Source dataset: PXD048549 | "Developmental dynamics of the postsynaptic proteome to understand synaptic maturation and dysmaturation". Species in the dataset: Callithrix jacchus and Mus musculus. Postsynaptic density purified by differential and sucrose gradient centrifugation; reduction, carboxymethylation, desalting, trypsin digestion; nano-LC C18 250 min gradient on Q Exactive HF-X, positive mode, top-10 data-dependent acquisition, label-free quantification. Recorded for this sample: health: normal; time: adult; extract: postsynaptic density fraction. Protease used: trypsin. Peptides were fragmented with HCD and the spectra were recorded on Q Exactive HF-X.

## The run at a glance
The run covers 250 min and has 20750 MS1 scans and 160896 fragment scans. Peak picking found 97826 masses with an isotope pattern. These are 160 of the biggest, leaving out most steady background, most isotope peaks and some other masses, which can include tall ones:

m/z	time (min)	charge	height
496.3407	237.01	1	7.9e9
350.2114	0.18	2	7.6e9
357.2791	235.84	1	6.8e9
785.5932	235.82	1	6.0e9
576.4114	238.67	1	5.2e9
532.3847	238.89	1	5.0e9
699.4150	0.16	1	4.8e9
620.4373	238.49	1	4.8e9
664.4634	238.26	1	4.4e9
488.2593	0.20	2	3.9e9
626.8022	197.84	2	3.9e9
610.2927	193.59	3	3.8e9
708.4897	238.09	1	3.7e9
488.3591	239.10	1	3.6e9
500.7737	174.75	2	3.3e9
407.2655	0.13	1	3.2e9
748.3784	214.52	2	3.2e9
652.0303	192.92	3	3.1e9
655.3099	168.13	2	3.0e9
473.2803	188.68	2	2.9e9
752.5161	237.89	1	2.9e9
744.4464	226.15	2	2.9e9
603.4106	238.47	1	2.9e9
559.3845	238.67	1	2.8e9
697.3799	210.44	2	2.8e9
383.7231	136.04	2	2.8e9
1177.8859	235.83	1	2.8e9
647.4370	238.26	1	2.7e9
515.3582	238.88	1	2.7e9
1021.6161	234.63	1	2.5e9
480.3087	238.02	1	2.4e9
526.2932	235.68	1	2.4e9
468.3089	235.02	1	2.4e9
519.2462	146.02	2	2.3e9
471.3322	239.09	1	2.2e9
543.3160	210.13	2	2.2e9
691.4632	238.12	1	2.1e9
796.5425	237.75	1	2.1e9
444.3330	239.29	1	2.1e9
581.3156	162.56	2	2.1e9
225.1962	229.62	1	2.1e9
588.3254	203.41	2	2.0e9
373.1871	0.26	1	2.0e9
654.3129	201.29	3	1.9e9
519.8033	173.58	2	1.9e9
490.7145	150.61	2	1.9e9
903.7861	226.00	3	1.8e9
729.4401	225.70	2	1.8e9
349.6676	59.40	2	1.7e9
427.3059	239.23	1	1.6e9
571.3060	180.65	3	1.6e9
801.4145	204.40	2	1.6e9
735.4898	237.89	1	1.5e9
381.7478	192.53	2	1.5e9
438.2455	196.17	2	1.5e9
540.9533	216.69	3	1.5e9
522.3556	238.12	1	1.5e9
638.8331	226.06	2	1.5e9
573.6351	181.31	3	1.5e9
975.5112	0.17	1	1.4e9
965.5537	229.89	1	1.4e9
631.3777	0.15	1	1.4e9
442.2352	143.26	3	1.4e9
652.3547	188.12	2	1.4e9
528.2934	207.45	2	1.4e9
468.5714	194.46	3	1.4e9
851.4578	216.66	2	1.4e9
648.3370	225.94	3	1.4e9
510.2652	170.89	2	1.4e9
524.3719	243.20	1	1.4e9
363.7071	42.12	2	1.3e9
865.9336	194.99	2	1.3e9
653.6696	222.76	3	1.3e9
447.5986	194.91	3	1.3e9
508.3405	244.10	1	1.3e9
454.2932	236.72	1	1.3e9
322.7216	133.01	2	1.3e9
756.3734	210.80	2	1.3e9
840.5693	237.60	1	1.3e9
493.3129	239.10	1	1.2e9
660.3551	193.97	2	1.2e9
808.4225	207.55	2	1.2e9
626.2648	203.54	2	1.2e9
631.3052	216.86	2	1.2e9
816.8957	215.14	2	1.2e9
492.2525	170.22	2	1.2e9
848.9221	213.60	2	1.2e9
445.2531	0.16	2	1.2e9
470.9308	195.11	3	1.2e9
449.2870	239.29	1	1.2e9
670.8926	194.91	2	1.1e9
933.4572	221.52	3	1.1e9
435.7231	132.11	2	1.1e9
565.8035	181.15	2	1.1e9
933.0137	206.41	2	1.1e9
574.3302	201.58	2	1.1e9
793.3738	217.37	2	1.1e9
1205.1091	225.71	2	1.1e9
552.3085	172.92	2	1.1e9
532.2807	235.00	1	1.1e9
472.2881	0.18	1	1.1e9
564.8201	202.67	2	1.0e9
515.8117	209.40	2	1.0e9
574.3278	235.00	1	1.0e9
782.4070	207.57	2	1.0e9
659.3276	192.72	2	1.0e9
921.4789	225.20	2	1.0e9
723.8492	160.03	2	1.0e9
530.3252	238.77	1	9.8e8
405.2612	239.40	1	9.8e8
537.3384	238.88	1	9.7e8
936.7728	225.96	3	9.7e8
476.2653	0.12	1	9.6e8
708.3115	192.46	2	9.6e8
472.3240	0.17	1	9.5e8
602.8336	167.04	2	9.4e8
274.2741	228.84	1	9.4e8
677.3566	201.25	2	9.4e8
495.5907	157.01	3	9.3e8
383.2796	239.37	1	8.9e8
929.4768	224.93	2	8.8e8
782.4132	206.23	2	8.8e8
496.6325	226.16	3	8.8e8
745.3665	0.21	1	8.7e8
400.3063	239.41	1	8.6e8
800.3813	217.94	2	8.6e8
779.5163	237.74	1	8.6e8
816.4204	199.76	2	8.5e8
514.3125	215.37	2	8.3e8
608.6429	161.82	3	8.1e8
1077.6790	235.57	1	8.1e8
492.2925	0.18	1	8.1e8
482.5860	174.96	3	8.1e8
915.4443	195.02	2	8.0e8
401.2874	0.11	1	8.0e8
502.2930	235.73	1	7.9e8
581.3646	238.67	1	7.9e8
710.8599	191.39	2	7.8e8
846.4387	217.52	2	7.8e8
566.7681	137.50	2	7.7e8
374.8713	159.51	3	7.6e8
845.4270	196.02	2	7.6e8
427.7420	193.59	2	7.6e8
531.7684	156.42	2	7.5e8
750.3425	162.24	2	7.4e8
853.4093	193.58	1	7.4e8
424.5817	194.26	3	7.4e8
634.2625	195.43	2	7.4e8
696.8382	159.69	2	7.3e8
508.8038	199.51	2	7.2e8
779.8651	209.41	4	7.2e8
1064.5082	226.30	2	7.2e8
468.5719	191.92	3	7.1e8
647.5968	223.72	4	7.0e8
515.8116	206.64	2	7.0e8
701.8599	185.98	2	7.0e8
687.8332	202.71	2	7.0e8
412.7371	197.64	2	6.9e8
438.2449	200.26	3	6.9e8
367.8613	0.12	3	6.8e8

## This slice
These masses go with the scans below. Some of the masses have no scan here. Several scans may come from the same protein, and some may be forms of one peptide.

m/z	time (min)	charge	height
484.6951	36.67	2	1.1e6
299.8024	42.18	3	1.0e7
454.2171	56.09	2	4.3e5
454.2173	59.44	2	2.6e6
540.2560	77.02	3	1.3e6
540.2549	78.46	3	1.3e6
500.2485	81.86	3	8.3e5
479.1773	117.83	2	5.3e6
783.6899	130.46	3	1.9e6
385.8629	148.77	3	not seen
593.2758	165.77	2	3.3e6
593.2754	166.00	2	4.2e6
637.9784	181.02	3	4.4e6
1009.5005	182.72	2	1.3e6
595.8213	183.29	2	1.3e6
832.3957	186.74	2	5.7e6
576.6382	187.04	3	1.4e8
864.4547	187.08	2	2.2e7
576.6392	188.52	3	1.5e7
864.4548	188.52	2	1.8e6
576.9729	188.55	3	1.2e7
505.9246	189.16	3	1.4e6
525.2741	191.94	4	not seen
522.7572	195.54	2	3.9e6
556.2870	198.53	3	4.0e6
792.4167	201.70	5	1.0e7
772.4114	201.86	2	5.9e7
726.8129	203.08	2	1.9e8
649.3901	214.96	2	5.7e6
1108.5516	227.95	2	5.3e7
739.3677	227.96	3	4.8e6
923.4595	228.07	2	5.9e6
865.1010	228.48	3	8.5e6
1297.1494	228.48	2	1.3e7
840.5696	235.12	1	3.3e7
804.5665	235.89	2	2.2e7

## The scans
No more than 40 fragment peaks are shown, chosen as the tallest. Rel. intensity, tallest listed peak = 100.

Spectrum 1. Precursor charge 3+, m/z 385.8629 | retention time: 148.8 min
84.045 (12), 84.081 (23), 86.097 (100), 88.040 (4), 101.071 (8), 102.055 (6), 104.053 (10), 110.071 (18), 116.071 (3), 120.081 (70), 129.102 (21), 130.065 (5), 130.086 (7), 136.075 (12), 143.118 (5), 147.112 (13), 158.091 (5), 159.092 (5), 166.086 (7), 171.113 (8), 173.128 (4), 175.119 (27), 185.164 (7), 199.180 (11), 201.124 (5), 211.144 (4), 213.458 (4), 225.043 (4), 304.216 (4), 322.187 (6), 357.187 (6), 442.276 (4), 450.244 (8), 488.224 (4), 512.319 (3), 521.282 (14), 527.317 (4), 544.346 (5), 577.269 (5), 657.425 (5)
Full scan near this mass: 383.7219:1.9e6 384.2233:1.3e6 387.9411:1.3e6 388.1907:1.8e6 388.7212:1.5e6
Hits:
1. KNNMFAQFR (very high)
Source protein: Exocyst complex component 6B (Exoc6b, A6H5Z3, Mus musculus)
Fragment annotation: 175.119 [y1 +R], 322.187 [y2 +F], 450.244 [y3 +Q], 521.282 [y4 +A], 357.187 [b3 +KNN], 488.224 [b4 +M], 158.091 [y1-NH3], 84.045 [Imm-Q-NH3], 84.081 [Imm-K-NH3], 101.071 [Imm-Q], 104.053 [Imm-M], 120.081 [Imm-F]

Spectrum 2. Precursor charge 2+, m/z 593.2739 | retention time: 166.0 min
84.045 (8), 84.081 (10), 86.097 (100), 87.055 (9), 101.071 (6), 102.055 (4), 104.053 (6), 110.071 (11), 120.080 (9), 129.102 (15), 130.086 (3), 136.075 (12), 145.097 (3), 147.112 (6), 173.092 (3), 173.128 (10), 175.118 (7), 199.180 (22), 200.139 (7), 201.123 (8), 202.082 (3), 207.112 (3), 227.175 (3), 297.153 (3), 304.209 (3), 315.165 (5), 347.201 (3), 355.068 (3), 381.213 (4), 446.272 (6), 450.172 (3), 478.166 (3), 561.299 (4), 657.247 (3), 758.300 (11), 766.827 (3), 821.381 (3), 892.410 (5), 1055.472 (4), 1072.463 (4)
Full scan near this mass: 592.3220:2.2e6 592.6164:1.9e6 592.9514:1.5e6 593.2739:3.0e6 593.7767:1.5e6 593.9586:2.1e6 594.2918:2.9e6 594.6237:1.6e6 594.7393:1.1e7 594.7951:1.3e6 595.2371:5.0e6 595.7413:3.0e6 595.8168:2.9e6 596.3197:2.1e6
Hits:
1. ISNITC[+58.0055]DSFK (very high)
Source protein: Phytanoyl-CoA 2-hydroxylase interacting protein like (PHYHIPL, A0A2R8MLX1)
Fragment annotation: 147.112 [y1 +K], 381.213 [y3 +SF], 657.247 [y5 +C[+58.0055]D], 758.300 [y6 +T], 1072.463 [y9 +SNI], 201.123 [b2 +IS], 315.165 [b3 +N], 129.102 [y1-H2O], 130.086 [y1-NH3], 297.153 [b3-H2O], 173.128 [a2], 202.082 [internal-SN], 84.081 [Imm-K-NH3], 86.097 [Imm-L/I], 87.055 [Imm-N], 120.080 [Imm-F]

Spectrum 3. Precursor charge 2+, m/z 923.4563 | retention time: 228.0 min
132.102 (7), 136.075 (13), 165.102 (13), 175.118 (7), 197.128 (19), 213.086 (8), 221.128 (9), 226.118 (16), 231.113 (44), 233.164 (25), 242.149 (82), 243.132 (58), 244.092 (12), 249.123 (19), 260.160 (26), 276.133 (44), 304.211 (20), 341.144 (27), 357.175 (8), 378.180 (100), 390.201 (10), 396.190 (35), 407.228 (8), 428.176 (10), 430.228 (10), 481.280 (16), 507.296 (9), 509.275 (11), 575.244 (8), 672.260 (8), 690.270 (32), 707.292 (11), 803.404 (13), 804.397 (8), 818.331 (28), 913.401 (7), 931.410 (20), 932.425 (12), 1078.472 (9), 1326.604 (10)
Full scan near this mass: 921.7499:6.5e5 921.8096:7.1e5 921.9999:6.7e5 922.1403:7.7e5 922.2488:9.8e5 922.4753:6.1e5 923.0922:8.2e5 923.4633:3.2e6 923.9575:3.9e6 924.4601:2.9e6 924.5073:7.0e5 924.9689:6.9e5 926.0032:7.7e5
Hits:
1. FTFIPDQSFDQLFQL (very high)
Source protein: Oligodendrocyte-myelin glycoprotein (OMG, F6ZCG5)
Fragment annotation: 132.102 [y1 +L], 260.160 [y2 +Q], 407.228 [y3 +F], 249.123 [b2 +FT], 396.190 [b3 +F], 509.275 [b4 +I], 1326.604 [b11], 242.149 [y2-H2O], 243.132 [y2-NH3], 390.201 [y3-NH3], 231.113 [b2-H2O], 378.180 [b3-H2O], 221.128 [a2], 481.280 [a4], 213.086 [internal-PD], 244.092 [internal-DQ], 276.133 [internal-FQ], 341.144 [internal-PDQ], 357.175 [internal-DQL], 428.176 [internal-PDQS], 575.244 [internal-PDQSF], 690.270 [internal-PDQSFD]

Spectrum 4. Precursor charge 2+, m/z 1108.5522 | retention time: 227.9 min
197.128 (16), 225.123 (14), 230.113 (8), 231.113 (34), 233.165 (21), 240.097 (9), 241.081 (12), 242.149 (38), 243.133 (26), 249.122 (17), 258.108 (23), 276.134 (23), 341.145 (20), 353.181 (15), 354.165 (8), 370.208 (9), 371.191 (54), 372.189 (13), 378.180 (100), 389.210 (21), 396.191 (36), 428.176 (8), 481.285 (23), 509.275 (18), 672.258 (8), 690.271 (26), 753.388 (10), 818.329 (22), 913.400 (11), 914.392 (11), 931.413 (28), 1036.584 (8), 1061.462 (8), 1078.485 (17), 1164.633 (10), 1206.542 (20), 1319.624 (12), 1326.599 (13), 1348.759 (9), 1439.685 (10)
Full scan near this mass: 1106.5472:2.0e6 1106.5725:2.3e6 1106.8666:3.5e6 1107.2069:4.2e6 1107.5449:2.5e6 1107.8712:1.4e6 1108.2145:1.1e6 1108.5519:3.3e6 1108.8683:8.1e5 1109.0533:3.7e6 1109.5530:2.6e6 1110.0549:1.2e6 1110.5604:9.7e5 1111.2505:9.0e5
Relative to scan 3, the neutral mass is about 370.19 Da heavier. Shared peaks include scan 3's b2, b3, b4 and b11.
Hits:
1. FTFIPDQSFDQLFQLQEI (high)
Source protein: Oligodendrocyte-myelin glycoprotein (OMG, F6ZCG5)
Fragment annotation: 249.122 [b2 +FT], 396.191 [b3 +F], 509.275 [b4 +I], 1326.599 [b11], 1439.685 [b12 +L], 243.133 [y2-H2O], 371.191 [y3-H2O], 231.113 [b2-H2O], 378.180 [b3-H2O], 230.113 [internal-QE-CO], 240.097 [internal-QE-H2O], 242.149 [internal-QL], 258.108 [internal-QE], 276.134 [internal-FQ], 341.145 [internal-PDQ], 370.208 [internal-QLQ], 428.176 [internal-PDQS], 690.271 [internal-PDQSFD]

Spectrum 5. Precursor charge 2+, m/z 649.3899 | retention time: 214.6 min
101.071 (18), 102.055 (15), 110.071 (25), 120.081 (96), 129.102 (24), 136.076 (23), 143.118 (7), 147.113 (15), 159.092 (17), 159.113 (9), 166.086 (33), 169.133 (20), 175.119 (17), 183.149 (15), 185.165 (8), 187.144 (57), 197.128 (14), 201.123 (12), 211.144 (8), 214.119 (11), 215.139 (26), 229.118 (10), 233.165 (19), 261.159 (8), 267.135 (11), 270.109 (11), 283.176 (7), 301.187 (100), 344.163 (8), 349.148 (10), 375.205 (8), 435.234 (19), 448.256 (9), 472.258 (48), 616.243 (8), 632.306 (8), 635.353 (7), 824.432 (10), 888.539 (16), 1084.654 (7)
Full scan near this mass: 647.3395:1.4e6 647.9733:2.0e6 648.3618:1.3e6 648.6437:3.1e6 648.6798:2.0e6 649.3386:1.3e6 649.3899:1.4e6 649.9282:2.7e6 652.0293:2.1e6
Hits:
1. VNPVTALTLLEK (low)
Source protein: Exocyst complex component 6B (Exoc6b, A6H5Z3, Mus musculus), if the peptide is right
Fragment annotation: 147.113 [y1 +K], 888.539 [y8], 1084.654 [y10 +PV], 214.119 [b2 +VN], 129.102 [y1-H2O], 283.176 [a3], 102.055 [Imm-E]

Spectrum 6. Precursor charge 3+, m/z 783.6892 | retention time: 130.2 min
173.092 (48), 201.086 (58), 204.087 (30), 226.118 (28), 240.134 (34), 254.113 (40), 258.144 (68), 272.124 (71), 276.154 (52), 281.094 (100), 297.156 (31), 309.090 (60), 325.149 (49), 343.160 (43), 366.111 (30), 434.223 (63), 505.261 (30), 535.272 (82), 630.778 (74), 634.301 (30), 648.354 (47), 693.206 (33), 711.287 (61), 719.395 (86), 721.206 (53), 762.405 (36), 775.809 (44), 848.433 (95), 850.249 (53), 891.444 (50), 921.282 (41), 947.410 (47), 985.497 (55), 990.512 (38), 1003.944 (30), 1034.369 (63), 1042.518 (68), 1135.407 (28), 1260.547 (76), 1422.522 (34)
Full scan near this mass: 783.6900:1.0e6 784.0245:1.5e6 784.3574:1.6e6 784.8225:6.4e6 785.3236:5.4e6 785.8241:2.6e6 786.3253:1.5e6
Hits:
1. EAAALGSHGSC[+58.0055]STEVEKETQEK (high)
Source protein: V-type proton ATPase subunit G (ATP6V1G1, F6VKM1)
Fragment annotation: 276.154 [y2 +EK], 505.261 [y4 +TQ], 634.301 [y5 +E], 762.405 [y6 +K], 891.444 [y7 +E], 990.512 [y8 +V], 947.410 [y17 2+], 1003.944 [y18 2+ +L], 201.086 [b2 +EA], 272.124 [b3 +A], 343.160 [b4 +A], 258.144 [y2-H2O], 254.113 [b3-H2O], 325.149 [b4-H2O], 173.092 [a2]

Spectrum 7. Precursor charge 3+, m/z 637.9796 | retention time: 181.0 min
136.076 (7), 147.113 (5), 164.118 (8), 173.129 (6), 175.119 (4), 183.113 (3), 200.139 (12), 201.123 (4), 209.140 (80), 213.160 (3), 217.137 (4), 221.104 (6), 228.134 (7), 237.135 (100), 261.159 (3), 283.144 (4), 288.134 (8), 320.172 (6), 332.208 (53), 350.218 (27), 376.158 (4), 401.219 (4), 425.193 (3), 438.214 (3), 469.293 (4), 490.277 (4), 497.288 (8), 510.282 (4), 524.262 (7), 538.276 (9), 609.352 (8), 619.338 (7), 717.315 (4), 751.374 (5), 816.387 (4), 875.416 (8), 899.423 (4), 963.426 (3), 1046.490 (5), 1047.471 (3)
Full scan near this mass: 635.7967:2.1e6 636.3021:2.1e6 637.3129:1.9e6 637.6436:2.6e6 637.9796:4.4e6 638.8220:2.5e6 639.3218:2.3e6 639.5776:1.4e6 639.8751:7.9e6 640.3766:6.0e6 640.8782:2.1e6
Hits:
1. LDHALNSPTSPC[+58.0055]EEVIK with an M+1 precursor (low)
Source protein: Phytanoyl-CoA 2-hydroxylase interacting protein like (PHYHIPL, A0A2R8MLX1), if the peptide is right
Fragment annotation: 147.113 [y1 +K], 875.416 [y7], 438.214 [y7 2+], 899.423 [y16 2+], 751.374 [b7], 201.123 [a2]

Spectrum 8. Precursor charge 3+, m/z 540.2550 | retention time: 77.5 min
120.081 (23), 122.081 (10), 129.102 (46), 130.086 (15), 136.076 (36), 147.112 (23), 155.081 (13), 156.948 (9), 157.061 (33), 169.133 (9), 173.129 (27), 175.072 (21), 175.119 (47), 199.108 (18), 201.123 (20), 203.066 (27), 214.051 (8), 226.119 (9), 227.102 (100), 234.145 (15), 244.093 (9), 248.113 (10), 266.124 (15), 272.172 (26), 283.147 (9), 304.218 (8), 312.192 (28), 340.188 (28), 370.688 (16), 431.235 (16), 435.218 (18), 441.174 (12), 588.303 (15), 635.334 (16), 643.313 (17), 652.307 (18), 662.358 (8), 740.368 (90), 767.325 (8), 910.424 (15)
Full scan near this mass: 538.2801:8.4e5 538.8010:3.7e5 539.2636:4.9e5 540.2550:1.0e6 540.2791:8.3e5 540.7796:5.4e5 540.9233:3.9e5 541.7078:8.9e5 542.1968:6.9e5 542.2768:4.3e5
Hits:
1. SDIGAHQSGMSLSNSK (high)
Source protein: Septin (SEPT8, U3BP01)
Fragment annotation: 147.112 [y1 +K], 234.145 [y2 +S], 435.218 [y4 +SN], 635.334 [y6 +SL], 910.424 [y9 +SGM], 652.307 [y13 2+], 203.066 [b2 +SD], 129.102 [y1-H2O], 130.086 [y1-NH3], 175.072 [a2], 266.124 [internal-GAH]

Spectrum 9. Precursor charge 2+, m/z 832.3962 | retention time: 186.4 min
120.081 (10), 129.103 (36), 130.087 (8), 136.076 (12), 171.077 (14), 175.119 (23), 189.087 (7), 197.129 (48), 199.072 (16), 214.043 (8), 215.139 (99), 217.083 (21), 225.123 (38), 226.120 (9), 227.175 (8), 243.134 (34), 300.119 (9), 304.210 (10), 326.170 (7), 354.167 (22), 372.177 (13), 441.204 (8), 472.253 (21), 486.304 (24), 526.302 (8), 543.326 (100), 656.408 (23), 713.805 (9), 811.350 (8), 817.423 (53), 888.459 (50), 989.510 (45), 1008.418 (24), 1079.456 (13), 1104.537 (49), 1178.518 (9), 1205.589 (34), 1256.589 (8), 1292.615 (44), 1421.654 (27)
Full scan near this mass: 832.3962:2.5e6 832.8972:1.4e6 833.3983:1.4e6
Hits:
1. EIESTDTAC[+58.0055]IGPTLR (very high)
Source protein: Exocyst complex component 6B (Exoc6b, A6H5Z3, Mus musculus)
Fragment annotation: 175.119 [y1 +R], 486.304 [y4 +PTL], 543.326 [y5 +G], 656.408 [y6 +I], 817.423 [y7 +C[+58.0055]], 888.459 [y8 +A], 989.510 [y9 +T], 1104.537 [y10 +D], 1205.589 [y11 +T], 1292.615 [y12 +S], 1421.654 [y13 +E], 243.134 [b2 +EI], 372.177 [b3 +E], 526.302 [y5-NH3], 225.123 [b2-H2O], 354.167 [b3-H2O], 215.139 [a2], 171.077 [internal-ST-H2O], 189.087 [internal-ST], 199.072 [internal-ES-H2O], 217.083 [internal-ES]

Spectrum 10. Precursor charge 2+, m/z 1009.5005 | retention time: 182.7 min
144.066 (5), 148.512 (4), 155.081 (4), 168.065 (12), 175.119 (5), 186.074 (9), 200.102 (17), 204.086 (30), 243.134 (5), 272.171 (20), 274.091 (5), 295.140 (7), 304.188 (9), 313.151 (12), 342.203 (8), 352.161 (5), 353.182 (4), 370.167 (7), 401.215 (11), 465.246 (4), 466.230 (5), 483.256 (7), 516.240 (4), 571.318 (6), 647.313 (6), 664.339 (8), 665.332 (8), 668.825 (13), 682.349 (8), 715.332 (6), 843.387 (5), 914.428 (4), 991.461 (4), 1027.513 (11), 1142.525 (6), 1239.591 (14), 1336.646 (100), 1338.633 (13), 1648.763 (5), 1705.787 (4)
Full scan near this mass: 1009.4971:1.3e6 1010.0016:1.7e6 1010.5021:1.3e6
Hits:
1. AQLGPSQPPDLAQAQDEPR (very high)
Source protein: Transcriptional activator protein Pur-alpha (Pura, P42669, Mus musculus)
Fragment annotation: 175.119 [y1 +R], 272.171 [y2 +P], 401.215 [y3 +E], 516.240 [y4 +D], 715.332 [y6 +AQ], 843.387 [y7 +Q], 914.428 [y8 +A], 1027.513 [y9 +L], 1142.525 [y10 +D], 1239.591 [y11 +P], 1336.646 [y12 +P], 668.825 [y12 2+], 1648.763 [y15 +PSQ], 1705.787 [y16 +G], 200.102 [b2 +AQ], 682.349 [b7], 353.182 [b4-NH3], 664.339 [b7-H2O], 665.332 [b7-NH3], 155.081 [internal-GP], 295.140 [internal-PSQ-H2O], 313.151 [internal-PSQ]

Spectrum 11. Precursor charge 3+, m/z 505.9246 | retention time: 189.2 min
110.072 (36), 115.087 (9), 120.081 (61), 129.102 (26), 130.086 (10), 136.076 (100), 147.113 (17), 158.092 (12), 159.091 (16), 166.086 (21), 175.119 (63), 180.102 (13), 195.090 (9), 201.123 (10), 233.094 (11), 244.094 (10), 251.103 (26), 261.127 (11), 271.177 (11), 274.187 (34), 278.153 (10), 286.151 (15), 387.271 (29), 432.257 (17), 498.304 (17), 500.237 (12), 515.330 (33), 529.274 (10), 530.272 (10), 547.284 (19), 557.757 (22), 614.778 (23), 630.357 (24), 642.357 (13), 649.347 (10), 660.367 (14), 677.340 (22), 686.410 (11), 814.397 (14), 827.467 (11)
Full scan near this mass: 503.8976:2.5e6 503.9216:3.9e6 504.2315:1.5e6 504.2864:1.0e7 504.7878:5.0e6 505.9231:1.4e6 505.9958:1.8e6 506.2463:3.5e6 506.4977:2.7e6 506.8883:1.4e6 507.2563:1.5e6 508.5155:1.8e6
Hits:
1. QQLEESRNENLR (high)
Source protein: OFD1 centriole and centriolar satellite protein (OFD1, F6U2Q8)
Fragment annotation: 175.119 [y1 +R], 557.757 [b9 2+], 614.778 [b10 2+ +N], 158.092 [y1-NH3], 271.177 [y2-NH3], 500.237 [parent-NH3 3+]

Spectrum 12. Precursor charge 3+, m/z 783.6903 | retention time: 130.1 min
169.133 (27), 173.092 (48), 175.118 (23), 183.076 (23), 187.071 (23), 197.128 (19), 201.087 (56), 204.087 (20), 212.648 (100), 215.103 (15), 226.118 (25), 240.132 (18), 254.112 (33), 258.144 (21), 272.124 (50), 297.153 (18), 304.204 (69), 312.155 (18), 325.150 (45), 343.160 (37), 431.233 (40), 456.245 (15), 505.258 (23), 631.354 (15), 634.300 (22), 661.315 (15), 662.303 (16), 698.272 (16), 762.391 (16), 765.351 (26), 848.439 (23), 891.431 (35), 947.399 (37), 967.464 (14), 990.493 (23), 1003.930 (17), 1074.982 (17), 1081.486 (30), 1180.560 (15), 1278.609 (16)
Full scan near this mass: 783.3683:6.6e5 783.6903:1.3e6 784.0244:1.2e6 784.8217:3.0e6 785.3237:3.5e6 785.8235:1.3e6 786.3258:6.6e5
The same precursor as scan 6 and at about the same time. Shared peaks include scan 6's b4, y4, y5, y6, y7, y8, y17 2+ and y18 2+.
Hits:
1. EAAALGSHGSC[+58.0055]STEVEKETQEK (high)
Source protein: V-type proton ATPase subunit G (ATP6V1G1, F6VKM1)
Fragment annotation: 505.258 [y4], 634.300 [y5 +E], 762.391 [y6 +K], 891.431 [y7 +E], 990.493 [y8 +V], 947.399 [y17 2+], 1003.930 [y18 2+ +L], 1074.982 [y20 2+ +AA], 201.087 [b2 +EA], 272.124 [b3 +A], 343.160 [b4 +A], 456.245 [b5 +L], 258.144 [y2-H2O], 183.076 [b2-H2O], 254.112 [b3-H2O], 325.150 [b4-H2O], 173.092 [a2]

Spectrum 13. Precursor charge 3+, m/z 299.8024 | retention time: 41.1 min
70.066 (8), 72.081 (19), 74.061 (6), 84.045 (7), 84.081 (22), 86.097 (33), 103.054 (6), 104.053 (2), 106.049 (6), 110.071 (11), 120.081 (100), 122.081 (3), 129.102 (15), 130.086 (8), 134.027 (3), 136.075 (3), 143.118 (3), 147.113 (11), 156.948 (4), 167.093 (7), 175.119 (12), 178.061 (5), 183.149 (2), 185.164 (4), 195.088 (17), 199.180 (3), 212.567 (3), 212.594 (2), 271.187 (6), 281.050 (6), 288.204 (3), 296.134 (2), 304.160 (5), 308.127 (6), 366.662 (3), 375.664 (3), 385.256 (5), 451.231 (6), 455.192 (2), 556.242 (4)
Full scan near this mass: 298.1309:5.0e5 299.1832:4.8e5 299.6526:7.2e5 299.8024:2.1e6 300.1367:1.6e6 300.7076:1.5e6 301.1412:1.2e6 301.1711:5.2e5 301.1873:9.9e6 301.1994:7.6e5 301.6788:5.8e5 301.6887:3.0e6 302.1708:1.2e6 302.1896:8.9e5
Hits:
1. FGHTFC[+58.0055]K (very high)
Source protein: Transcriptional activator protein Pur-alpha (Pura, P42669, Mus musculus)
Fragment annotation: 147.113 [y1 +K], 74.061 [y1 2+], 308.127 [y2 +C[+58.0055]], 455.192 [y3 +F], 556.242 [y4 +T], 375.664 [y6 2+ +GH], 129.102 [y1-H2O], 130.086 [y1-NH3], 366.662 [y6-H2O 2+], 167.093 [internal-GH-CO], 195.088 [internal-GH], 296.134 [internal-GHT], 84.081 [Imm-K-NH3], 110.071 [Imm-H], 120.081 [Imm-F]

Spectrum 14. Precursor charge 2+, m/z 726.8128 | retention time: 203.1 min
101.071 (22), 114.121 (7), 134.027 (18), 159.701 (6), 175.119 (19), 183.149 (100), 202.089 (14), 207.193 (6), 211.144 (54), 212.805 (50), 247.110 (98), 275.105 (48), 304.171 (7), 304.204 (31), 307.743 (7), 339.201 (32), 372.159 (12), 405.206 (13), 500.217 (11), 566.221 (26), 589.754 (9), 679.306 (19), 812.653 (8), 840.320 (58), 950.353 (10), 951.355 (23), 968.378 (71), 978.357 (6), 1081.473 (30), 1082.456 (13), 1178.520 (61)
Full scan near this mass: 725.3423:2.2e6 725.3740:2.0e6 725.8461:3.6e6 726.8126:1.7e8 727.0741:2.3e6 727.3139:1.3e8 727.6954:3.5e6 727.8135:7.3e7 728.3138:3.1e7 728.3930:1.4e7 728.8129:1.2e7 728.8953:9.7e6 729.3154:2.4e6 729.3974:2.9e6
Hits:
1. IC[+58.0055]PLQC[+58.0055]IC[+58.0055]TER (very high)
Source protein: Oligodendrocyte-myelin glycoprotein (OMG, F6ZCG5)
Fragment annotation: 175.119 [y1 +R], 405.206 [y3 +TE], 566.221 [y4 +C[+58.0055]], 679.306 [y5 +I], 840.320 [y6 +C[+58.0055]], 968.378 [y7 +Q], 1081.473 [y8 +L], 1178.520 [y9 +P], 589.754 [y9 2+], 275.105 [b2 +IC[+58.0055]], 372.159 [b3 +P], 950.353 [y7-H2O], 951.355 [y7-NH3], 247.110 [a2], 183.149 [internal-PL-CO], 211.144 [internal-PL], 339.201 [internal-PLQ], 500.217 [internal-C[+58.0055]PLQ], 101.071 [Imm-Q]

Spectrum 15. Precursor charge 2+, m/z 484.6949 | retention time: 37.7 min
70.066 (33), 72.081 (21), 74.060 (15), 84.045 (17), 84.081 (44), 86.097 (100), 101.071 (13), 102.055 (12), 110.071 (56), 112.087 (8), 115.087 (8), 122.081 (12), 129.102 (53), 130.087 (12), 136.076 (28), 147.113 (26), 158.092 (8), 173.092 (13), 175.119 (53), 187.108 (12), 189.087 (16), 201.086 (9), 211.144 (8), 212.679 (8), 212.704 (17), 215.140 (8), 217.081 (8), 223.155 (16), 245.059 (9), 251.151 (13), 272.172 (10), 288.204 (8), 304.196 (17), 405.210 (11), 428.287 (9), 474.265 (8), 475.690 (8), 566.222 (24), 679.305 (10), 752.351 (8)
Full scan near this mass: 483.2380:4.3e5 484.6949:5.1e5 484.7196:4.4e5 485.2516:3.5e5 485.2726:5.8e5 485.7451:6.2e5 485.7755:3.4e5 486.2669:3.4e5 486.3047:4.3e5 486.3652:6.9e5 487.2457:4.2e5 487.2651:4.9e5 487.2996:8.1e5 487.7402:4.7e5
Against scan 14, this peptide measures about 484.24 Da lighter. The peaks in common include scan 14's y1, y3, y4 and y5.
Hits:
1. QC[+58.0055]IC[+58.0055]TER (high)
Source protein: Oligodendrocyte-myelin glycoprotein (OMG, F6ZCG5)
Fragment annotation: 175.119 [y1 +R], 405.210 [y3 +TE], 566.222 [y4 +C[+58.0055]], 679.305 [y5 +I], 158.092 [y1-NH3], 101.071 [a1], 475.690 [parent-H2O 2+], 74.060 [Imm-T], 84.045 [Imm-E-H2O], 86.097 [Imm-L/I], 102.055 [Imm-E], 112.087 [Imm-R-NH3]

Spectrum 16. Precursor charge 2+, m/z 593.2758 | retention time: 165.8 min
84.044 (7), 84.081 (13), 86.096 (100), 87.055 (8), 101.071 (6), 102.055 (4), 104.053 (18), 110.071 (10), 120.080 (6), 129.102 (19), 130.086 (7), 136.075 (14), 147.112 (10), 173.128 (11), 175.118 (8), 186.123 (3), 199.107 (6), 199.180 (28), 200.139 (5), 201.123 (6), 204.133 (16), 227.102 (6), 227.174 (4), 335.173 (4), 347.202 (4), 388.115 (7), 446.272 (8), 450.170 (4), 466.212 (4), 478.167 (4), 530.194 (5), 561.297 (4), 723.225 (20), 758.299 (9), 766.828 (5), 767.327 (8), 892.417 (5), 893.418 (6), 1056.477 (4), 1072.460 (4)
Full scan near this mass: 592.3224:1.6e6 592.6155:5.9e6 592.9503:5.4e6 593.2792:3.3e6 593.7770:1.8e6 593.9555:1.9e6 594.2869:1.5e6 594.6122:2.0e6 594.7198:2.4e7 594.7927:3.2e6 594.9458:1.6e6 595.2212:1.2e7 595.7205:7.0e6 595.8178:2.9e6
Same precursor as scan 2 and at about the same time. Shared peaks include scan 2's b2, y1, y6 and y9.
Hits:
1. ISNITC[+58.0055]DSFK (high)
Source protein: Phytanoyl-CoA 2-hydroxylase interacting protein like (PHYHIPL, A0A2R8MLX1)
Fragment annotation: 147.112 [y1 +K], 758.299 [y6], 1072.460 [y9 +SNI], 201.123 [b2 +IS], 129.102 [y1-H2O], 130.086 [y1-NH3], 173.128 [a2], 84.081 [Imm-K-NH3], 86.096 [Imm-L/I], 87.055 [Imm-N], 120.080 [Imm-F]

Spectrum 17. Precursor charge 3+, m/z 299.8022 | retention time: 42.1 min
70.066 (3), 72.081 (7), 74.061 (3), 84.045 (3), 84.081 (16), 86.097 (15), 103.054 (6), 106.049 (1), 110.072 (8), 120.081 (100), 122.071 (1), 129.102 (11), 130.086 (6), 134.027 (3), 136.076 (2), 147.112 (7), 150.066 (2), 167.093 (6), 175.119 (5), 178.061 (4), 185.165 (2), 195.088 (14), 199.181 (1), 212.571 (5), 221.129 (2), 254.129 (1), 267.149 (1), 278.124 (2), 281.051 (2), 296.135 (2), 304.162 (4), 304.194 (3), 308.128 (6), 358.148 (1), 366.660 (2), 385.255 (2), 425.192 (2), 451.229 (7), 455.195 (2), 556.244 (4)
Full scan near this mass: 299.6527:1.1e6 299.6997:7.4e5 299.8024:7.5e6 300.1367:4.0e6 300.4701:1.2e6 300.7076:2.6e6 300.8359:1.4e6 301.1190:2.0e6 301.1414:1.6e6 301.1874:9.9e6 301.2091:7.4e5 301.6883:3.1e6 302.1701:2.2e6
Same precursor as scan 13. The peaks in common include scan 13's y1, y1 2+, y2, y3 and y4.
Hits:
1. FGHTFC[+58.0055]K (high)
Source protein: Transcriptional activator protein Pur-alpha (Pura, P42669, Mus musculus)
Fragment annotation: 147.112 [y1 +K], 74.061 [y1 2+], 308.128 [y2 +C[+58.0055]], 455.195 [y3 +F], 556.244 [y4 +T], 129.102 [y1-H2O], 130.086 [y1-NH3], 366.660 [y6-H2O 2+], 425.192 [b4-H2O], 167.093 [internal-GH-CO], 195.088 [internal-GH], 278.124 [internal-GHT-H2O], 296.135 [internal-GHT], 84.081 [Imm-K-NH3], 110.072 [Imm-H], 120.081 [Imm-F]

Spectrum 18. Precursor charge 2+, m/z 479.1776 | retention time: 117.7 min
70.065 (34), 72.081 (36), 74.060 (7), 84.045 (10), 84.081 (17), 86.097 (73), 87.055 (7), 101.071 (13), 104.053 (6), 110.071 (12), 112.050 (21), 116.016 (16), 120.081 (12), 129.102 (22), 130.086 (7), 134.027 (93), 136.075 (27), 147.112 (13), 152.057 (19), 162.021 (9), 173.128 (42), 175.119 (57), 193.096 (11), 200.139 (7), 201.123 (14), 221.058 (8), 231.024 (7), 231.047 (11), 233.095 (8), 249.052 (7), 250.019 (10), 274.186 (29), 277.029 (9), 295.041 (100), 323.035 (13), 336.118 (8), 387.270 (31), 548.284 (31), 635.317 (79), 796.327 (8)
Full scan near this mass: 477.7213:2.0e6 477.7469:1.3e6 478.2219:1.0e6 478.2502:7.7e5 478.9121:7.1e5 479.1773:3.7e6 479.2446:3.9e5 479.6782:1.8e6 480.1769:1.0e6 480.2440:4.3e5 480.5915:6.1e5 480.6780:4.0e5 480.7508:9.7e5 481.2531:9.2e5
Hits:
1. C[+58.0055]C[+58.0055]SC[+58.0055]LVR (very high)
Source protein: Septin (SEPT8, U3BP01)
Fragment annotation: 175.119 [y1 +R], 274.186 [y2 +V], 387.270 [y3 +L], 548.284 [y4 +C[+58.0055]], 635.317 [y5 +S], 796.327 [y6 +C[+58.0055]], 323.035 [b2 +C[+58.0055]C[+58.0055]], 134.027 [a1], 295.041 [a2], 221.058 [internal-C[+58.0055]S-CO], 249.052 [internal-C[+58.0055]S], 72.081 [Imm-V], 86.097 [Imm-L/I]

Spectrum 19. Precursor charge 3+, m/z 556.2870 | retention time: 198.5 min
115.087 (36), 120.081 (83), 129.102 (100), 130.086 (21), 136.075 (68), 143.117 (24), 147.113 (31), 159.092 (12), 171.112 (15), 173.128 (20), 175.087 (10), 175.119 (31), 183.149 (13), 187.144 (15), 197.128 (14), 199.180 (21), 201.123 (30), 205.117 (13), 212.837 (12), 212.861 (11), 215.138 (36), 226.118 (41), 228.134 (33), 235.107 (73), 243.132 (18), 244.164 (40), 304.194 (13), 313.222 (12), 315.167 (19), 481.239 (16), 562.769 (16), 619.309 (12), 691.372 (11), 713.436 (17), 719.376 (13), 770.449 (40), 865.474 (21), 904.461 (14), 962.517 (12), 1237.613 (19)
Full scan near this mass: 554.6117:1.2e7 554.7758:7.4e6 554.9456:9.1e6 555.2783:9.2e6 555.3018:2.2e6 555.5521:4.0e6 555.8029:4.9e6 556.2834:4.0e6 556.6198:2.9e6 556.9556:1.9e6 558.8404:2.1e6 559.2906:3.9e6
Hits:
1. TLEHLEHTYLPQVS (high)
Source protein: Exocyst complex component 6B (Exoc6b, A6H5Z3, Mus musculus)
Fragment annotation: 205.117 [y2 +VS], 215.138 [b2 +TL], 481.239 [b4 +EH], 562.769 [b9 2+], 1237.613 [b10 +L], 619.309 [b10 2+], 315.167 [y3-H2O], 197.128 [b2-H2O], 187.144 [a2], 136.075 [Imm-Y]

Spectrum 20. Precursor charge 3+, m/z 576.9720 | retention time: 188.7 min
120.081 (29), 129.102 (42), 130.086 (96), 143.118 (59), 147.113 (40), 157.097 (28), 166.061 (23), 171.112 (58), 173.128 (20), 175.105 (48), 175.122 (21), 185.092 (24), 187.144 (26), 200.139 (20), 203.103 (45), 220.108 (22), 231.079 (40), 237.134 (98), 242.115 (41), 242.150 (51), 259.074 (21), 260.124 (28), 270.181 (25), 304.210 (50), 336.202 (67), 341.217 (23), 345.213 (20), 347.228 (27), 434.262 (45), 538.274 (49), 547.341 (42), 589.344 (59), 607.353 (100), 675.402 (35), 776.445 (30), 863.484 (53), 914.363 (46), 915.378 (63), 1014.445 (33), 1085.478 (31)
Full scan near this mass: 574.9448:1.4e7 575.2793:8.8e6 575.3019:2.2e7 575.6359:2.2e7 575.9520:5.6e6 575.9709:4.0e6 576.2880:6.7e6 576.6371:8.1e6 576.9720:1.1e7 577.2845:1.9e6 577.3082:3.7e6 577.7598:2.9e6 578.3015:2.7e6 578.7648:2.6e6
Hits:
1. VHVIGTPC[+58.0055]STQISSLK with an M+1 precursor (very high)
Source protein: Oligodendrocyte-myelin glycoprotein (OMG, F6ZCG5)
Fragment annotation: 147.113 [y1 +K], 347.228 [y3 +SL], 434.262 [y4 +S], 547.341 [y5 +I], 675.402 [y6 +Q], 776.445 [y7 +T], 863.484 [y8 +S], 237.134 [b2 +VH], 336.202 [b3 +V], 607.353 [b6 +IGT], 129.102 [y1-H2O], 130.086 [y1-NH3], 589.344 [b6-H2O], 143.118 [internal-IG-CO], 171.112 [internal-IG], 231.079 [internal-PC[+58.0055]-CO], 242.150 [internal-QI], 259.074 [internal-PC[+58.0055]], 270.181 [internal-VIG]

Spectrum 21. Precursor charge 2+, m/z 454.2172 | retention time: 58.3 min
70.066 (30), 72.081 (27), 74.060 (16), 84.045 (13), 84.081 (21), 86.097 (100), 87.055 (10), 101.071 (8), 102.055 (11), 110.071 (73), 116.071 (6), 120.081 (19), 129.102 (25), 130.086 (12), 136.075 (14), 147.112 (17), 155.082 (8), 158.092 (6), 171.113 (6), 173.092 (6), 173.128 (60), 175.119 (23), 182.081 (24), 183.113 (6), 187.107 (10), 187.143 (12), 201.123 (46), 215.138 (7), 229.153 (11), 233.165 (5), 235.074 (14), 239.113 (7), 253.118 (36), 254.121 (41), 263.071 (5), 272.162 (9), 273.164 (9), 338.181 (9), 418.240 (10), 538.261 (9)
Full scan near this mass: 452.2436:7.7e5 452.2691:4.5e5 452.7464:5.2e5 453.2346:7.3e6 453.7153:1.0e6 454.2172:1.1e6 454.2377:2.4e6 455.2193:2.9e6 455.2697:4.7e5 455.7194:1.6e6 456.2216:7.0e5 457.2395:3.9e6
Hits:
1. TC[+58.0055]NISVGR (high)
Source protein: Phytanoyl-CoA 2-hydroxylase interacting protein like (PHYHIPL, A0A2R8MLX1) (or a close relative)
Fragment annotation: 175.119 [y1 +R], 418.240 [y4 +SVG], 263.071 [b2 +TC[+58.0055]], 158.092 [y1-NH3], 74.060 [a1], 235.074 [a2], 72.081 [Imm-V], 86.097 [Imm-L/I], 87.055 [Imm-N]

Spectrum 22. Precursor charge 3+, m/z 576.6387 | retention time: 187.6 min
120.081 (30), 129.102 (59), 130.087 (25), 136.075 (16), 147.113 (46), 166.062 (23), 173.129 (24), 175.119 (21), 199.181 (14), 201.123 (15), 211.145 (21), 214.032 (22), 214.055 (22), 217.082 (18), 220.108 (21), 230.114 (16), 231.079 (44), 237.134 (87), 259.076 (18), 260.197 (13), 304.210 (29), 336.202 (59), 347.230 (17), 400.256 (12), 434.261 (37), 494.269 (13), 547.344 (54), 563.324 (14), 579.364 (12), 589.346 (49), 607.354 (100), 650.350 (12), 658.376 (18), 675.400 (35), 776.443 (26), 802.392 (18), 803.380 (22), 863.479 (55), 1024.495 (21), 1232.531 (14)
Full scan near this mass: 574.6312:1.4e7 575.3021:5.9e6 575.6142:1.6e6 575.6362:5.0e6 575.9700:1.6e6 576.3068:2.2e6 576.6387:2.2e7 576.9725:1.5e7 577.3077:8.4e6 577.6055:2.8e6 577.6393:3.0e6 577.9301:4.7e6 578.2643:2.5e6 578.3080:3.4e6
Hits:
1. VHVIGTPC[+58.0055]STQISSLK (very high)
Source protein: Oligodendrocyte-myelin glycoprotein (OMG, F6ZCG5)
Fragment annotation: 147.113 [y1 +K], 260.197 [y2 +L], 347.230 [y3 +S], 434.261 [y4 +S], 547.344 [y5 +I], 675.400 [y6 +Q], 776.443 [y7 +T], 863.479 [y8 +S], 1024.495 [y9 +C[+58.0055]], 237.134 [b2 +VH], 336.202 [b3 +V], 607.354 [b6 +IGT], 129.102 [y1-H2O], 130.087 [y1-NH3], 658.376 [y6-NH3], 589.346 [b6-H2O], 579.364 [a6], 173.129 [internal-IS-CO], 201.123 [internal-IS], 230.114 [internal-TQ], 231.079 [internal-PC[+58.0055]-CO], 259.076 [internal-PC[+58.0055]]

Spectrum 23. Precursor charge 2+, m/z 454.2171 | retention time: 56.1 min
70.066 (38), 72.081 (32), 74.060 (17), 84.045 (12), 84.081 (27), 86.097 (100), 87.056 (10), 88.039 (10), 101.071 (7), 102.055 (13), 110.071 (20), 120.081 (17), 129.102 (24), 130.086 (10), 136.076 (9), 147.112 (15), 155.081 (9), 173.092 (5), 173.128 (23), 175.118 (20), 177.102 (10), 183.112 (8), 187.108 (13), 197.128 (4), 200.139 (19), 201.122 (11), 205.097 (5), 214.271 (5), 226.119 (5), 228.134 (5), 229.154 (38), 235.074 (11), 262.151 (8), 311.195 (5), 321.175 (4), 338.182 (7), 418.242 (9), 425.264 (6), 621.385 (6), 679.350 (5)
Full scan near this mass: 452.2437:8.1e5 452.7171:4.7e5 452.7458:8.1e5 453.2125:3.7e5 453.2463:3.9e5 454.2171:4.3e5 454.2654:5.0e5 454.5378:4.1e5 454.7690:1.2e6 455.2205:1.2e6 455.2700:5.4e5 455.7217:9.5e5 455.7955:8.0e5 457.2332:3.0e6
Hits:
1. TC[+58.0055]NISVGR (low)
Source protein: Phytanoyl-CoA 2-hydroxylase interacting protein like (PHYHIPL, A0A2R8MLX1) (or a close relative), if the peptide is right
Fragment annotation: 175.118 [y1 +R], 418.242 [y4 +SVG], 74.060 [a1], 235.074 [a2], 72.081 [Imm-V], 86.097 [Imm-L/I], 87.056 [Imm-N]

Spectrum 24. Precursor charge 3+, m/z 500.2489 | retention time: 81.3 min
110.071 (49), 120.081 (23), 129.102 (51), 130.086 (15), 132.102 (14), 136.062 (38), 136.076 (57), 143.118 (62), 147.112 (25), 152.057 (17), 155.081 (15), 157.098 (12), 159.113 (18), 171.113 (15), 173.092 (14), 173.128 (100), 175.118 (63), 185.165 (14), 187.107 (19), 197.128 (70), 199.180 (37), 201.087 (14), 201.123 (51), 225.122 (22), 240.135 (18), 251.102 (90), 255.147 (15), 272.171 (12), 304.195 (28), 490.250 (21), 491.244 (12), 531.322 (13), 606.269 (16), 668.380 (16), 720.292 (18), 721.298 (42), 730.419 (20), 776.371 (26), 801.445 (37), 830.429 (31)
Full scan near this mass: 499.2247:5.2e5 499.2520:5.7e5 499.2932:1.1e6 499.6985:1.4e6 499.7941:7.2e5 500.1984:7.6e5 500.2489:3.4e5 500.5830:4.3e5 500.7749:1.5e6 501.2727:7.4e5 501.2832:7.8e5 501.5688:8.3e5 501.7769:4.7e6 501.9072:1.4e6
Hits:
1. [-17.0265]-QQLEESRNENLR (low)
2. AGGPWNDDKADKPK (very low)
More than one peptide fits the precursor and some of the fragments.
Source protein: OFD1 centriole and centriolar satellite protein (OFD1, F6U2Q8), if the peptide is right
Fragment annotation (first sequence): 175.118 [y1 +R], 801.445 [y6], 606.269 [b10 2+]

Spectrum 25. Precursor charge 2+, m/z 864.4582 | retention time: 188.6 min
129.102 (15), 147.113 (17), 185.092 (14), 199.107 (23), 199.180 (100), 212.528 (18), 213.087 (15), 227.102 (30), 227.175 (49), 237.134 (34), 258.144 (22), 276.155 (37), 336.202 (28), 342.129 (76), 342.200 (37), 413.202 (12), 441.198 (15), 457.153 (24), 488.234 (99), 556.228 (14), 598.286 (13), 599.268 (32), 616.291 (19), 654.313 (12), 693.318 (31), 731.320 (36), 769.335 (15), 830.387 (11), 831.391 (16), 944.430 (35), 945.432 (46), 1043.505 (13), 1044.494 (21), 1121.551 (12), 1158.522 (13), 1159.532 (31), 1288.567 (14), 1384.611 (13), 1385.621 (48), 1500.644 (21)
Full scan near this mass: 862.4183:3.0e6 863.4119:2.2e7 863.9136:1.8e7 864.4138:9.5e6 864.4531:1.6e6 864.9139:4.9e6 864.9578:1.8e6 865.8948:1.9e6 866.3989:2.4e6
The same neutral mass as scan 22, at another charge. Shared peaks include that scan's b2, b3 and y1.
Hits:
1. VHVIGTPC[+58.0055]STQISSLK (high)
Source protein: Oligodendrocyte-myelin glycoprotein (OMG, F6ZCG5)
Fragment annotation: 147.113 [y1 +K], 1121.551 [y10], 237.134 [b2 +VH], 336.202 [b3 +V], 129.102 [y1-H2O]
Probable co-eluting peptide: LLDPEDVNVDQPDEK/2 at m/z 863.41, with 227.175 [b2], 276.155 [y2], 342.200 [b3], 488.234 [y4], 616.291 [y5], 731.320 [y6], 830.387 [y7], 944.430 [y8], 1043.505 [y9], 1158.522 [y10]

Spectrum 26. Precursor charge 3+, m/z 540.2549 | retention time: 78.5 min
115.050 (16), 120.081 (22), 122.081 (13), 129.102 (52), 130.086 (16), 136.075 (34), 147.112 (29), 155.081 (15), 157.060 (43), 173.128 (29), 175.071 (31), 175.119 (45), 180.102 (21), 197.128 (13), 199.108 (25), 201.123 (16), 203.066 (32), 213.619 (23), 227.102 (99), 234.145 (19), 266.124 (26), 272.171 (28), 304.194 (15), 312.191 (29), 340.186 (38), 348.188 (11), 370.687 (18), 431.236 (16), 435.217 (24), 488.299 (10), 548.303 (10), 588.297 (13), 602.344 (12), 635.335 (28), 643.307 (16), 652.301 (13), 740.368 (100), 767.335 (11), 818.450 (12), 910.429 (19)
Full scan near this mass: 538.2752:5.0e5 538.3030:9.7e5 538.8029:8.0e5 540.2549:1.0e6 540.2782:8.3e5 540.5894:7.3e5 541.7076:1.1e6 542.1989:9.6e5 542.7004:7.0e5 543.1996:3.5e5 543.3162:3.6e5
Same precursor as scan 8. Recurring here: that scan's b2, y1, y2, y4, y6, y9 and y13 2+.
Hits:
1. SDIGAHQSGMSLSNSK (very high)
Source protein: Septin (SEPT8, U3BP01)
Fragment annotation: 147.112 [y1 +K], 234.145 [y2 +S], 348.188 [y3 +N], 435.217 [y4 +S], 548.303 [y5 +L], 635.335 [y6 +S], 910.429 [y9 +SGM], 652.301 [y13 2+], 203.066 [b2 +SD], 129.102 [y1-H2O], 130.086 [y1-NH3], 175.071 [a2], 266.124 [internal-GAH]

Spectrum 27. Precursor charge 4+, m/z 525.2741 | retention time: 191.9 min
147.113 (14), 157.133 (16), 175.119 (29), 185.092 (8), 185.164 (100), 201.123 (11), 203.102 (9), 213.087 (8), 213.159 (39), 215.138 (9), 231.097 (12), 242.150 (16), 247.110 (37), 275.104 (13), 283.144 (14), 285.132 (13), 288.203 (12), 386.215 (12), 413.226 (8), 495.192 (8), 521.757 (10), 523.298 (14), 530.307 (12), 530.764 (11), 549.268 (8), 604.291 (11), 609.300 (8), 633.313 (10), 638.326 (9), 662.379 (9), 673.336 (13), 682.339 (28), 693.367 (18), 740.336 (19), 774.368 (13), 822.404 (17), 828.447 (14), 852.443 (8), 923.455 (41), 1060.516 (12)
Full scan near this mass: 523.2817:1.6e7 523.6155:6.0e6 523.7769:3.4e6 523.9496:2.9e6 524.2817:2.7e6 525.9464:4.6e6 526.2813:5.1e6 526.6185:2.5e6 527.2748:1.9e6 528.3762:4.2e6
Hits:
1. LVLQPPSNMHETLDGYRK (high)
Source protein: Exocyst complex component 6B (Exoc6b, A6H5Z3, Mus musculus)
Fragment annotation: 147.113 [y1 +K], 523.298 [y4 +GYR], 638.326 [y5 +D], 774.368 [y13 2+], 213.159 [b2 +LV], 185.164 [a2]

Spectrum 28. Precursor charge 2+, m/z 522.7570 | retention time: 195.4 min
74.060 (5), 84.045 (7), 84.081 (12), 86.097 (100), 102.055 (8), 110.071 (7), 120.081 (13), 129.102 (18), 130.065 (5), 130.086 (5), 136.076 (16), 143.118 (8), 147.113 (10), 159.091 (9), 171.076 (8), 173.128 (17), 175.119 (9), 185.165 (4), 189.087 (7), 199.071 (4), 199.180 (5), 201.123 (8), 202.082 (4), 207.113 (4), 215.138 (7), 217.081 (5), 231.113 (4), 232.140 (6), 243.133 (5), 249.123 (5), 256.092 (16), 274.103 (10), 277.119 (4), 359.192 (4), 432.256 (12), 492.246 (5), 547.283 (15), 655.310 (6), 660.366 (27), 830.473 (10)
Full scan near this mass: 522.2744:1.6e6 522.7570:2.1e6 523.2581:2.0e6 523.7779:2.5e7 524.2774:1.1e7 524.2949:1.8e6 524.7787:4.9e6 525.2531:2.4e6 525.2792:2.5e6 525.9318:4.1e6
Hits:
1. EFIYAC[+58.0055]LK (very high)
Source protein: Exocyst complex component 6B (Exoc6b, A6H5Z3, Mus musculus)
Fragment annotation: 147.113 [y1 +K], 492.246 [y4 +AC[+58.0055]L], 655.310 [y5 +Y], 277.119 [b2 +EF], 129.102 [y1-H2O], 130.086 [y1-NH3], 102.055 [a1], 249.123 [a2], 84.045 [Imm-E-H2O], 84.081 [Imm-K-NH3], 86.097 [Imm-L/I], 120.081 [Imm-F], 136.076 [Imm-Y]

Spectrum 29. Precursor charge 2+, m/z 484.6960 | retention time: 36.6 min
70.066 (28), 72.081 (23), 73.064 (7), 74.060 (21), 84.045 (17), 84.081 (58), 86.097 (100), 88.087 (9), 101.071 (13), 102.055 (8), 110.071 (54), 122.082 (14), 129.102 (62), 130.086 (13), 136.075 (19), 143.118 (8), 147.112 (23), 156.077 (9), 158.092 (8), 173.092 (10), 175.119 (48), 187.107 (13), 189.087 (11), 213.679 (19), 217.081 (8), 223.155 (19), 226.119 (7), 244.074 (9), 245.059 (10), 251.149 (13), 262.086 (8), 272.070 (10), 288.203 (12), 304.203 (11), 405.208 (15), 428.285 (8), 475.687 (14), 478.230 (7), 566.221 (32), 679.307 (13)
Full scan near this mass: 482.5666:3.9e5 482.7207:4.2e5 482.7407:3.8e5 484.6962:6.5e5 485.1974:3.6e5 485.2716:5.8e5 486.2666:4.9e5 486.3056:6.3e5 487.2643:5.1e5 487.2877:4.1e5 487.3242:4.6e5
The same precursor as scan 15. Shared peaks include scan 15's y1, y3, y4 and y5.
Hits:
1. QC[+58.0055]IC[+58.0055]TER (very high)
Source protein: Oligodendrocyte-myelin glycoprotein (OMG, F6ZCG5)
Fragment annotation: 175.119 [y1 +R], 405.208 [y3 +TE], 566.221 [y4 +C[+58.0055]], 679.307 [y5 +I], 158.092 [y1-NH3], 272.070 [b2-H2O], 101.071 [a1], 262.086 [a2], 475.687 [parent-H2O 2+], 74.060 [Imm-T], 84.045 [Imm-E-H2O], 86.097 [Imm-L/I], 102.055 [Imm-E]

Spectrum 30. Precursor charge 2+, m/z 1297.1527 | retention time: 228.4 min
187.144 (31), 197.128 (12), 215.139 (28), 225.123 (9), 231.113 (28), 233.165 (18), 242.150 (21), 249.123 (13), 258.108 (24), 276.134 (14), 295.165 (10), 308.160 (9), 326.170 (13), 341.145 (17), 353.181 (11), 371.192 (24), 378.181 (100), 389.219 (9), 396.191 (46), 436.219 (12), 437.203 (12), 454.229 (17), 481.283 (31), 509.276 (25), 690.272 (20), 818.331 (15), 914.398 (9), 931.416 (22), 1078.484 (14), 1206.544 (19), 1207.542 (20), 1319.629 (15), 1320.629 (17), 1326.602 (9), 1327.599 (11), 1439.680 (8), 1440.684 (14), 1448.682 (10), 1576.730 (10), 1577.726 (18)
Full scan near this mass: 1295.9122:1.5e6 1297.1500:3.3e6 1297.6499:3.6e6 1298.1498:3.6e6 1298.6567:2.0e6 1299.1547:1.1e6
Compared with scan 4, the neutral mass is about 377.20 Da heavier. The peaks in common include scan 4's b2, b3, b4, b11 and b12.
Hits:
1. FTFIPDQSFDQLFQLQEITLY (high)
Source protein: Oligodendrocyte-myelin glycoprotein (OMG, F6ZCG5)
Fragment annotation: 295.165 [y2 +LY], 249.123 [b2 +FT], 396.191 [b3 +F], 509.276 [b4 +I], 1326.602 [b11], 1439.680 [b12 +L], 231.113 [b2-H2O], 378.181 [b3-H2O], 481.283 [a4], 326.170 [internal-IPD], 341.145 [internal-PDQ], 353.181 [internal-LQE-H2O], 371.192 [internal-LQE], 389.219 [internal-QLF], 454.229 [internal-IPDQ], 690.272 [internal-PDQSFD], 1327.599 [b11 iso1], 1440.684 [b12 iso1]

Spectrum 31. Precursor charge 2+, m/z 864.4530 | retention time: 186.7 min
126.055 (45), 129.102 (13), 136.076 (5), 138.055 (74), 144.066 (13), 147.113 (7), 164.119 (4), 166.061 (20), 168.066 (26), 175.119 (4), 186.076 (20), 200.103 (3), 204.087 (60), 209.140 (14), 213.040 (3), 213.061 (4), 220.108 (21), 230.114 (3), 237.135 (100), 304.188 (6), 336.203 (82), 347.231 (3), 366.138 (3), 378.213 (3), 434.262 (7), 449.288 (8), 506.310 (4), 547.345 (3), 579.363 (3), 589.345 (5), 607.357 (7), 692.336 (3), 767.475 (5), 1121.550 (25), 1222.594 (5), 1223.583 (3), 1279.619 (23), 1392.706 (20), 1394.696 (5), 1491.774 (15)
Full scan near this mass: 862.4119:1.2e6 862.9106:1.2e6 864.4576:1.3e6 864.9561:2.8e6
Same neutral mass as scan 22, at another charge. The peaks in common include scan 22's b2, b3, b6, y1, y3, y4 and y5.
Hits:
1. VHVIGTPC[+58.0055]STQISSLK (very high)
Source protein: Oligodendrocyte-myelin glycoprotein (OMG, F6ZCG5)
Fragment annotation: 147.113 [y1 +K], 347.231 [y3 +SL], 434.262 [y4 +S], 547.345 [y5 +I], 1121.550 [y10], 1222.594 [y11 +T], 1279.619 [y12 +G], 1392.706 [y13 +I], 1491.774 [y14 +V], 237.135 [b2 +VH], 336.203 [b3 +V], 449.288 [b4 +I], 506.310 [b5 +G], 607.357 [b6 +T], 129.102 [y1-H2O], 589.345 [b6-H2O], 209.140 [a2], 579.363 [a6], 230.114 [internal-TQ]

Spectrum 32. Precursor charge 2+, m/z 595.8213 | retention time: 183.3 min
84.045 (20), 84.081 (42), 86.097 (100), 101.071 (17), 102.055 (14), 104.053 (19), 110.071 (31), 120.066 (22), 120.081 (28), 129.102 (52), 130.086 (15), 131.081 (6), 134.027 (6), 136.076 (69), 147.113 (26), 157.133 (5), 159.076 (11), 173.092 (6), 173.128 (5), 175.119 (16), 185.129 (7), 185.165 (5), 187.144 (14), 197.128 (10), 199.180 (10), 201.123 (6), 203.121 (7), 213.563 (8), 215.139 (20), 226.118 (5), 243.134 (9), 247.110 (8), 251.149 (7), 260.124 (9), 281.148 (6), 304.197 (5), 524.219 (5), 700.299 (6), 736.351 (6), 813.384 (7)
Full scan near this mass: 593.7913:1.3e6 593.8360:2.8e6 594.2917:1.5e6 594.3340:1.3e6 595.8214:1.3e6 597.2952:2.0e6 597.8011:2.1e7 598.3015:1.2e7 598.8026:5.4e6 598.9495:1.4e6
Hits:
1. ELVIAM[+15.9949]EELK (low)
Source protein: Exocyst complex component 6B (Exoc6b, A6H5Z3, Mus musculus), if the peptide is right
Fragment annotation: 147.113 [y1 +K], 736.351 [y6], 243.134 [b2 +EL], 129.102 [y1-H2O], 130.086 [y1-NH3], 102.055 [a1], 215.139 [a2], 84.045 [Imm-E-H2O], 84.081 [Imm-K-NH3], 86.097 [Imm-L/I], 104.053 [Imm-M]

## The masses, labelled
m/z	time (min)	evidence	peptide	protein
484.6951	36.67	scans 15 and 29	QC[+58.0055]IC[+58.0055]TER	OMG
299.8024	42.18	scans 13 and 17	FGHTFC[+58.0055]K	Pura
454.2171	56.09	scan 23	TC[+58.0055]NISVGR (uncertain)	PHYHIPL (or a close relative), if the peptide is right
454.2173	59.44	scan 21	TC[+58.0055]NISVGR	PHYHIPL (or a close relative)
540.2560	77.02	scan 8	SDIGAHQSGMSLSNSK	SEPT8
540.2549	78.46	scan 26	SDIGAHQSGMSLSNSK	SEPT8
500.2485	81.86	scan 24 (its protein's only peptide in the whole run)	[-17.0265]-QQLEESRNENLR (only a guess)	OFD1, if the peptide is right (rests on one peptide)
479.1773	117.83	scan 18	C[+58.0055]C[+58.0055]SC[+58.0055]LVR	SEPT8
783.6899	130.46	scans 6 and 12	EAAALGSHGSC[+58.0055]STEVEKETQEK	ATP6V1G1
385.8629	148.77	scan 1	KNNMFAQFR	Exoc6b
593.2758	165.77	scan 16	ISNITC[+58.0055]DSFK	PHYHIPL
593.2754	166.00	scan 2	ISNITC[+58.0055]DSFK	PHYHIPL
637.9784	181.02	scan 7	LDHALNSPTSPC[+58.0055]EEVIK with an M+1 precursor (only a guess)	PHYHIPL, if the peptide is right
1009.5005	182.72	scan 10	AQLGPSQPPDLAQAQDEPR	Pura
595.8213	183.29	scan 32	ELVIAM[+15.9949]EELK (only a guess)	Exoc6b, if the peptide is right
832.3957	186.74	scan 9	EIESTDTAC[+58.0055]IGPTLR	Exoc6b
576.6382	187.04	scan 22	VHVIGTPC[+58.0055]STQISSLK	OMG
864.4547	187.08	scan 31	VHVIGTPC[+58.0055]STQISSLK	OMG
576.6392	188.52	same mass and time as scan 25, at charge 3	VHVIGTPC[+58.0055]STQISSLK	OMG
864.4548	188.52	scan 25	VHVIGTPC[+58.0055]STQISSLK	OMG
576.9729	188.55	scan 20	VHVIGTPC[+58.0055]STQISSLK with an M+1 precursor	OMG
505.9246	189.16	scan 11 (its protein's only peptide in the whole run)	QQLEESRNENLR	OFD1 (rests on one peptide)
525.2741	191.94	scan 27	LVLQPPSNMHETLDGYRK	Exoc6b
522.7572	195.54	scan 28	EFIYAC[+58.0055]LK	Exoc6b
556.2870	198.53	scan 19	TLEHLEHTYLPQVS	Exoc6b
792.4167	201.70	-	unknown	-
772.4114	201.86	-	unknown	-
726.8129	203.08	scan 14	IC[+58.0055]PLQC[+58.0055]IC[+58.0055]TER	OMG
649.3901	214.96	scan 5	VNPVTALTLLEK (uncertain)	Exoc6b, if the peptide is right
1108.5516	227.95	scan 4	FTFIPDQSFDQLFQLQEI	OMG
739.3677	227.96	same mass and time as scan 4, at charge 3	FTFIPDQSFDQLFQLQEI	OMG
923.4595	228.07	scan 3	FTFIPDQSFDQLFQL	OMG
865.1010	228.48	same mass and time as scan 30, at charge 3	FTFIPDQSFDQLFQLQEITLY	OMG
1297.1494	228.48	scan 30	FTFIPDQSFDQLFQLQEITLY	OMG
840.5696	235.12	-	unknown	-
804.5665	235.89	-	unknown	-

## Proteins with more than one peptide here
- Scans 1, 9, 19, 27 and 28: 5 peptides of Exocyst complex component 6B (Exoc6b, A6H5Z3, Mus musculus). These scans cover residues 23-37, 161-174, 324-341, 502-509 and 776-784 of its 810 residues. Scans 5 and 32 may belong here too.
- Scans 2, 16 and 21: 2 peptides of Phytanoyl-CoA 2-hydroxylase interacting protein like (PHYHIPL, A0A2R8MLX1). These scans cover residues 58-67 and 369-376 of its 376 residues. 1 of the peptides could also come from a close relative. Scans 7 and 23 may belong here too.
- Scans 3, 4, 14, 15, 20, 22, 25, 29, 30 and 31: 6 peptides of Oligodendrocyte-myelin glycoprotein (OMG, F6ZCG5). These scans cover residues 25-35, 203-223 and 247-262 of its 440 residues.
- Scans 8, 18 and 26: 2 peptides of Septin (SEPT8, U3BP01). These scans cover residues 431-446 and 468-474 of its 483 residues.
- Scans 10, 13 and 17: 2 peptides of Transcriptional activator protein Pur-alpha (Pura, P42669, Mus musculus). These scans cover residues 121-139 and 266-272 of its 321 residues.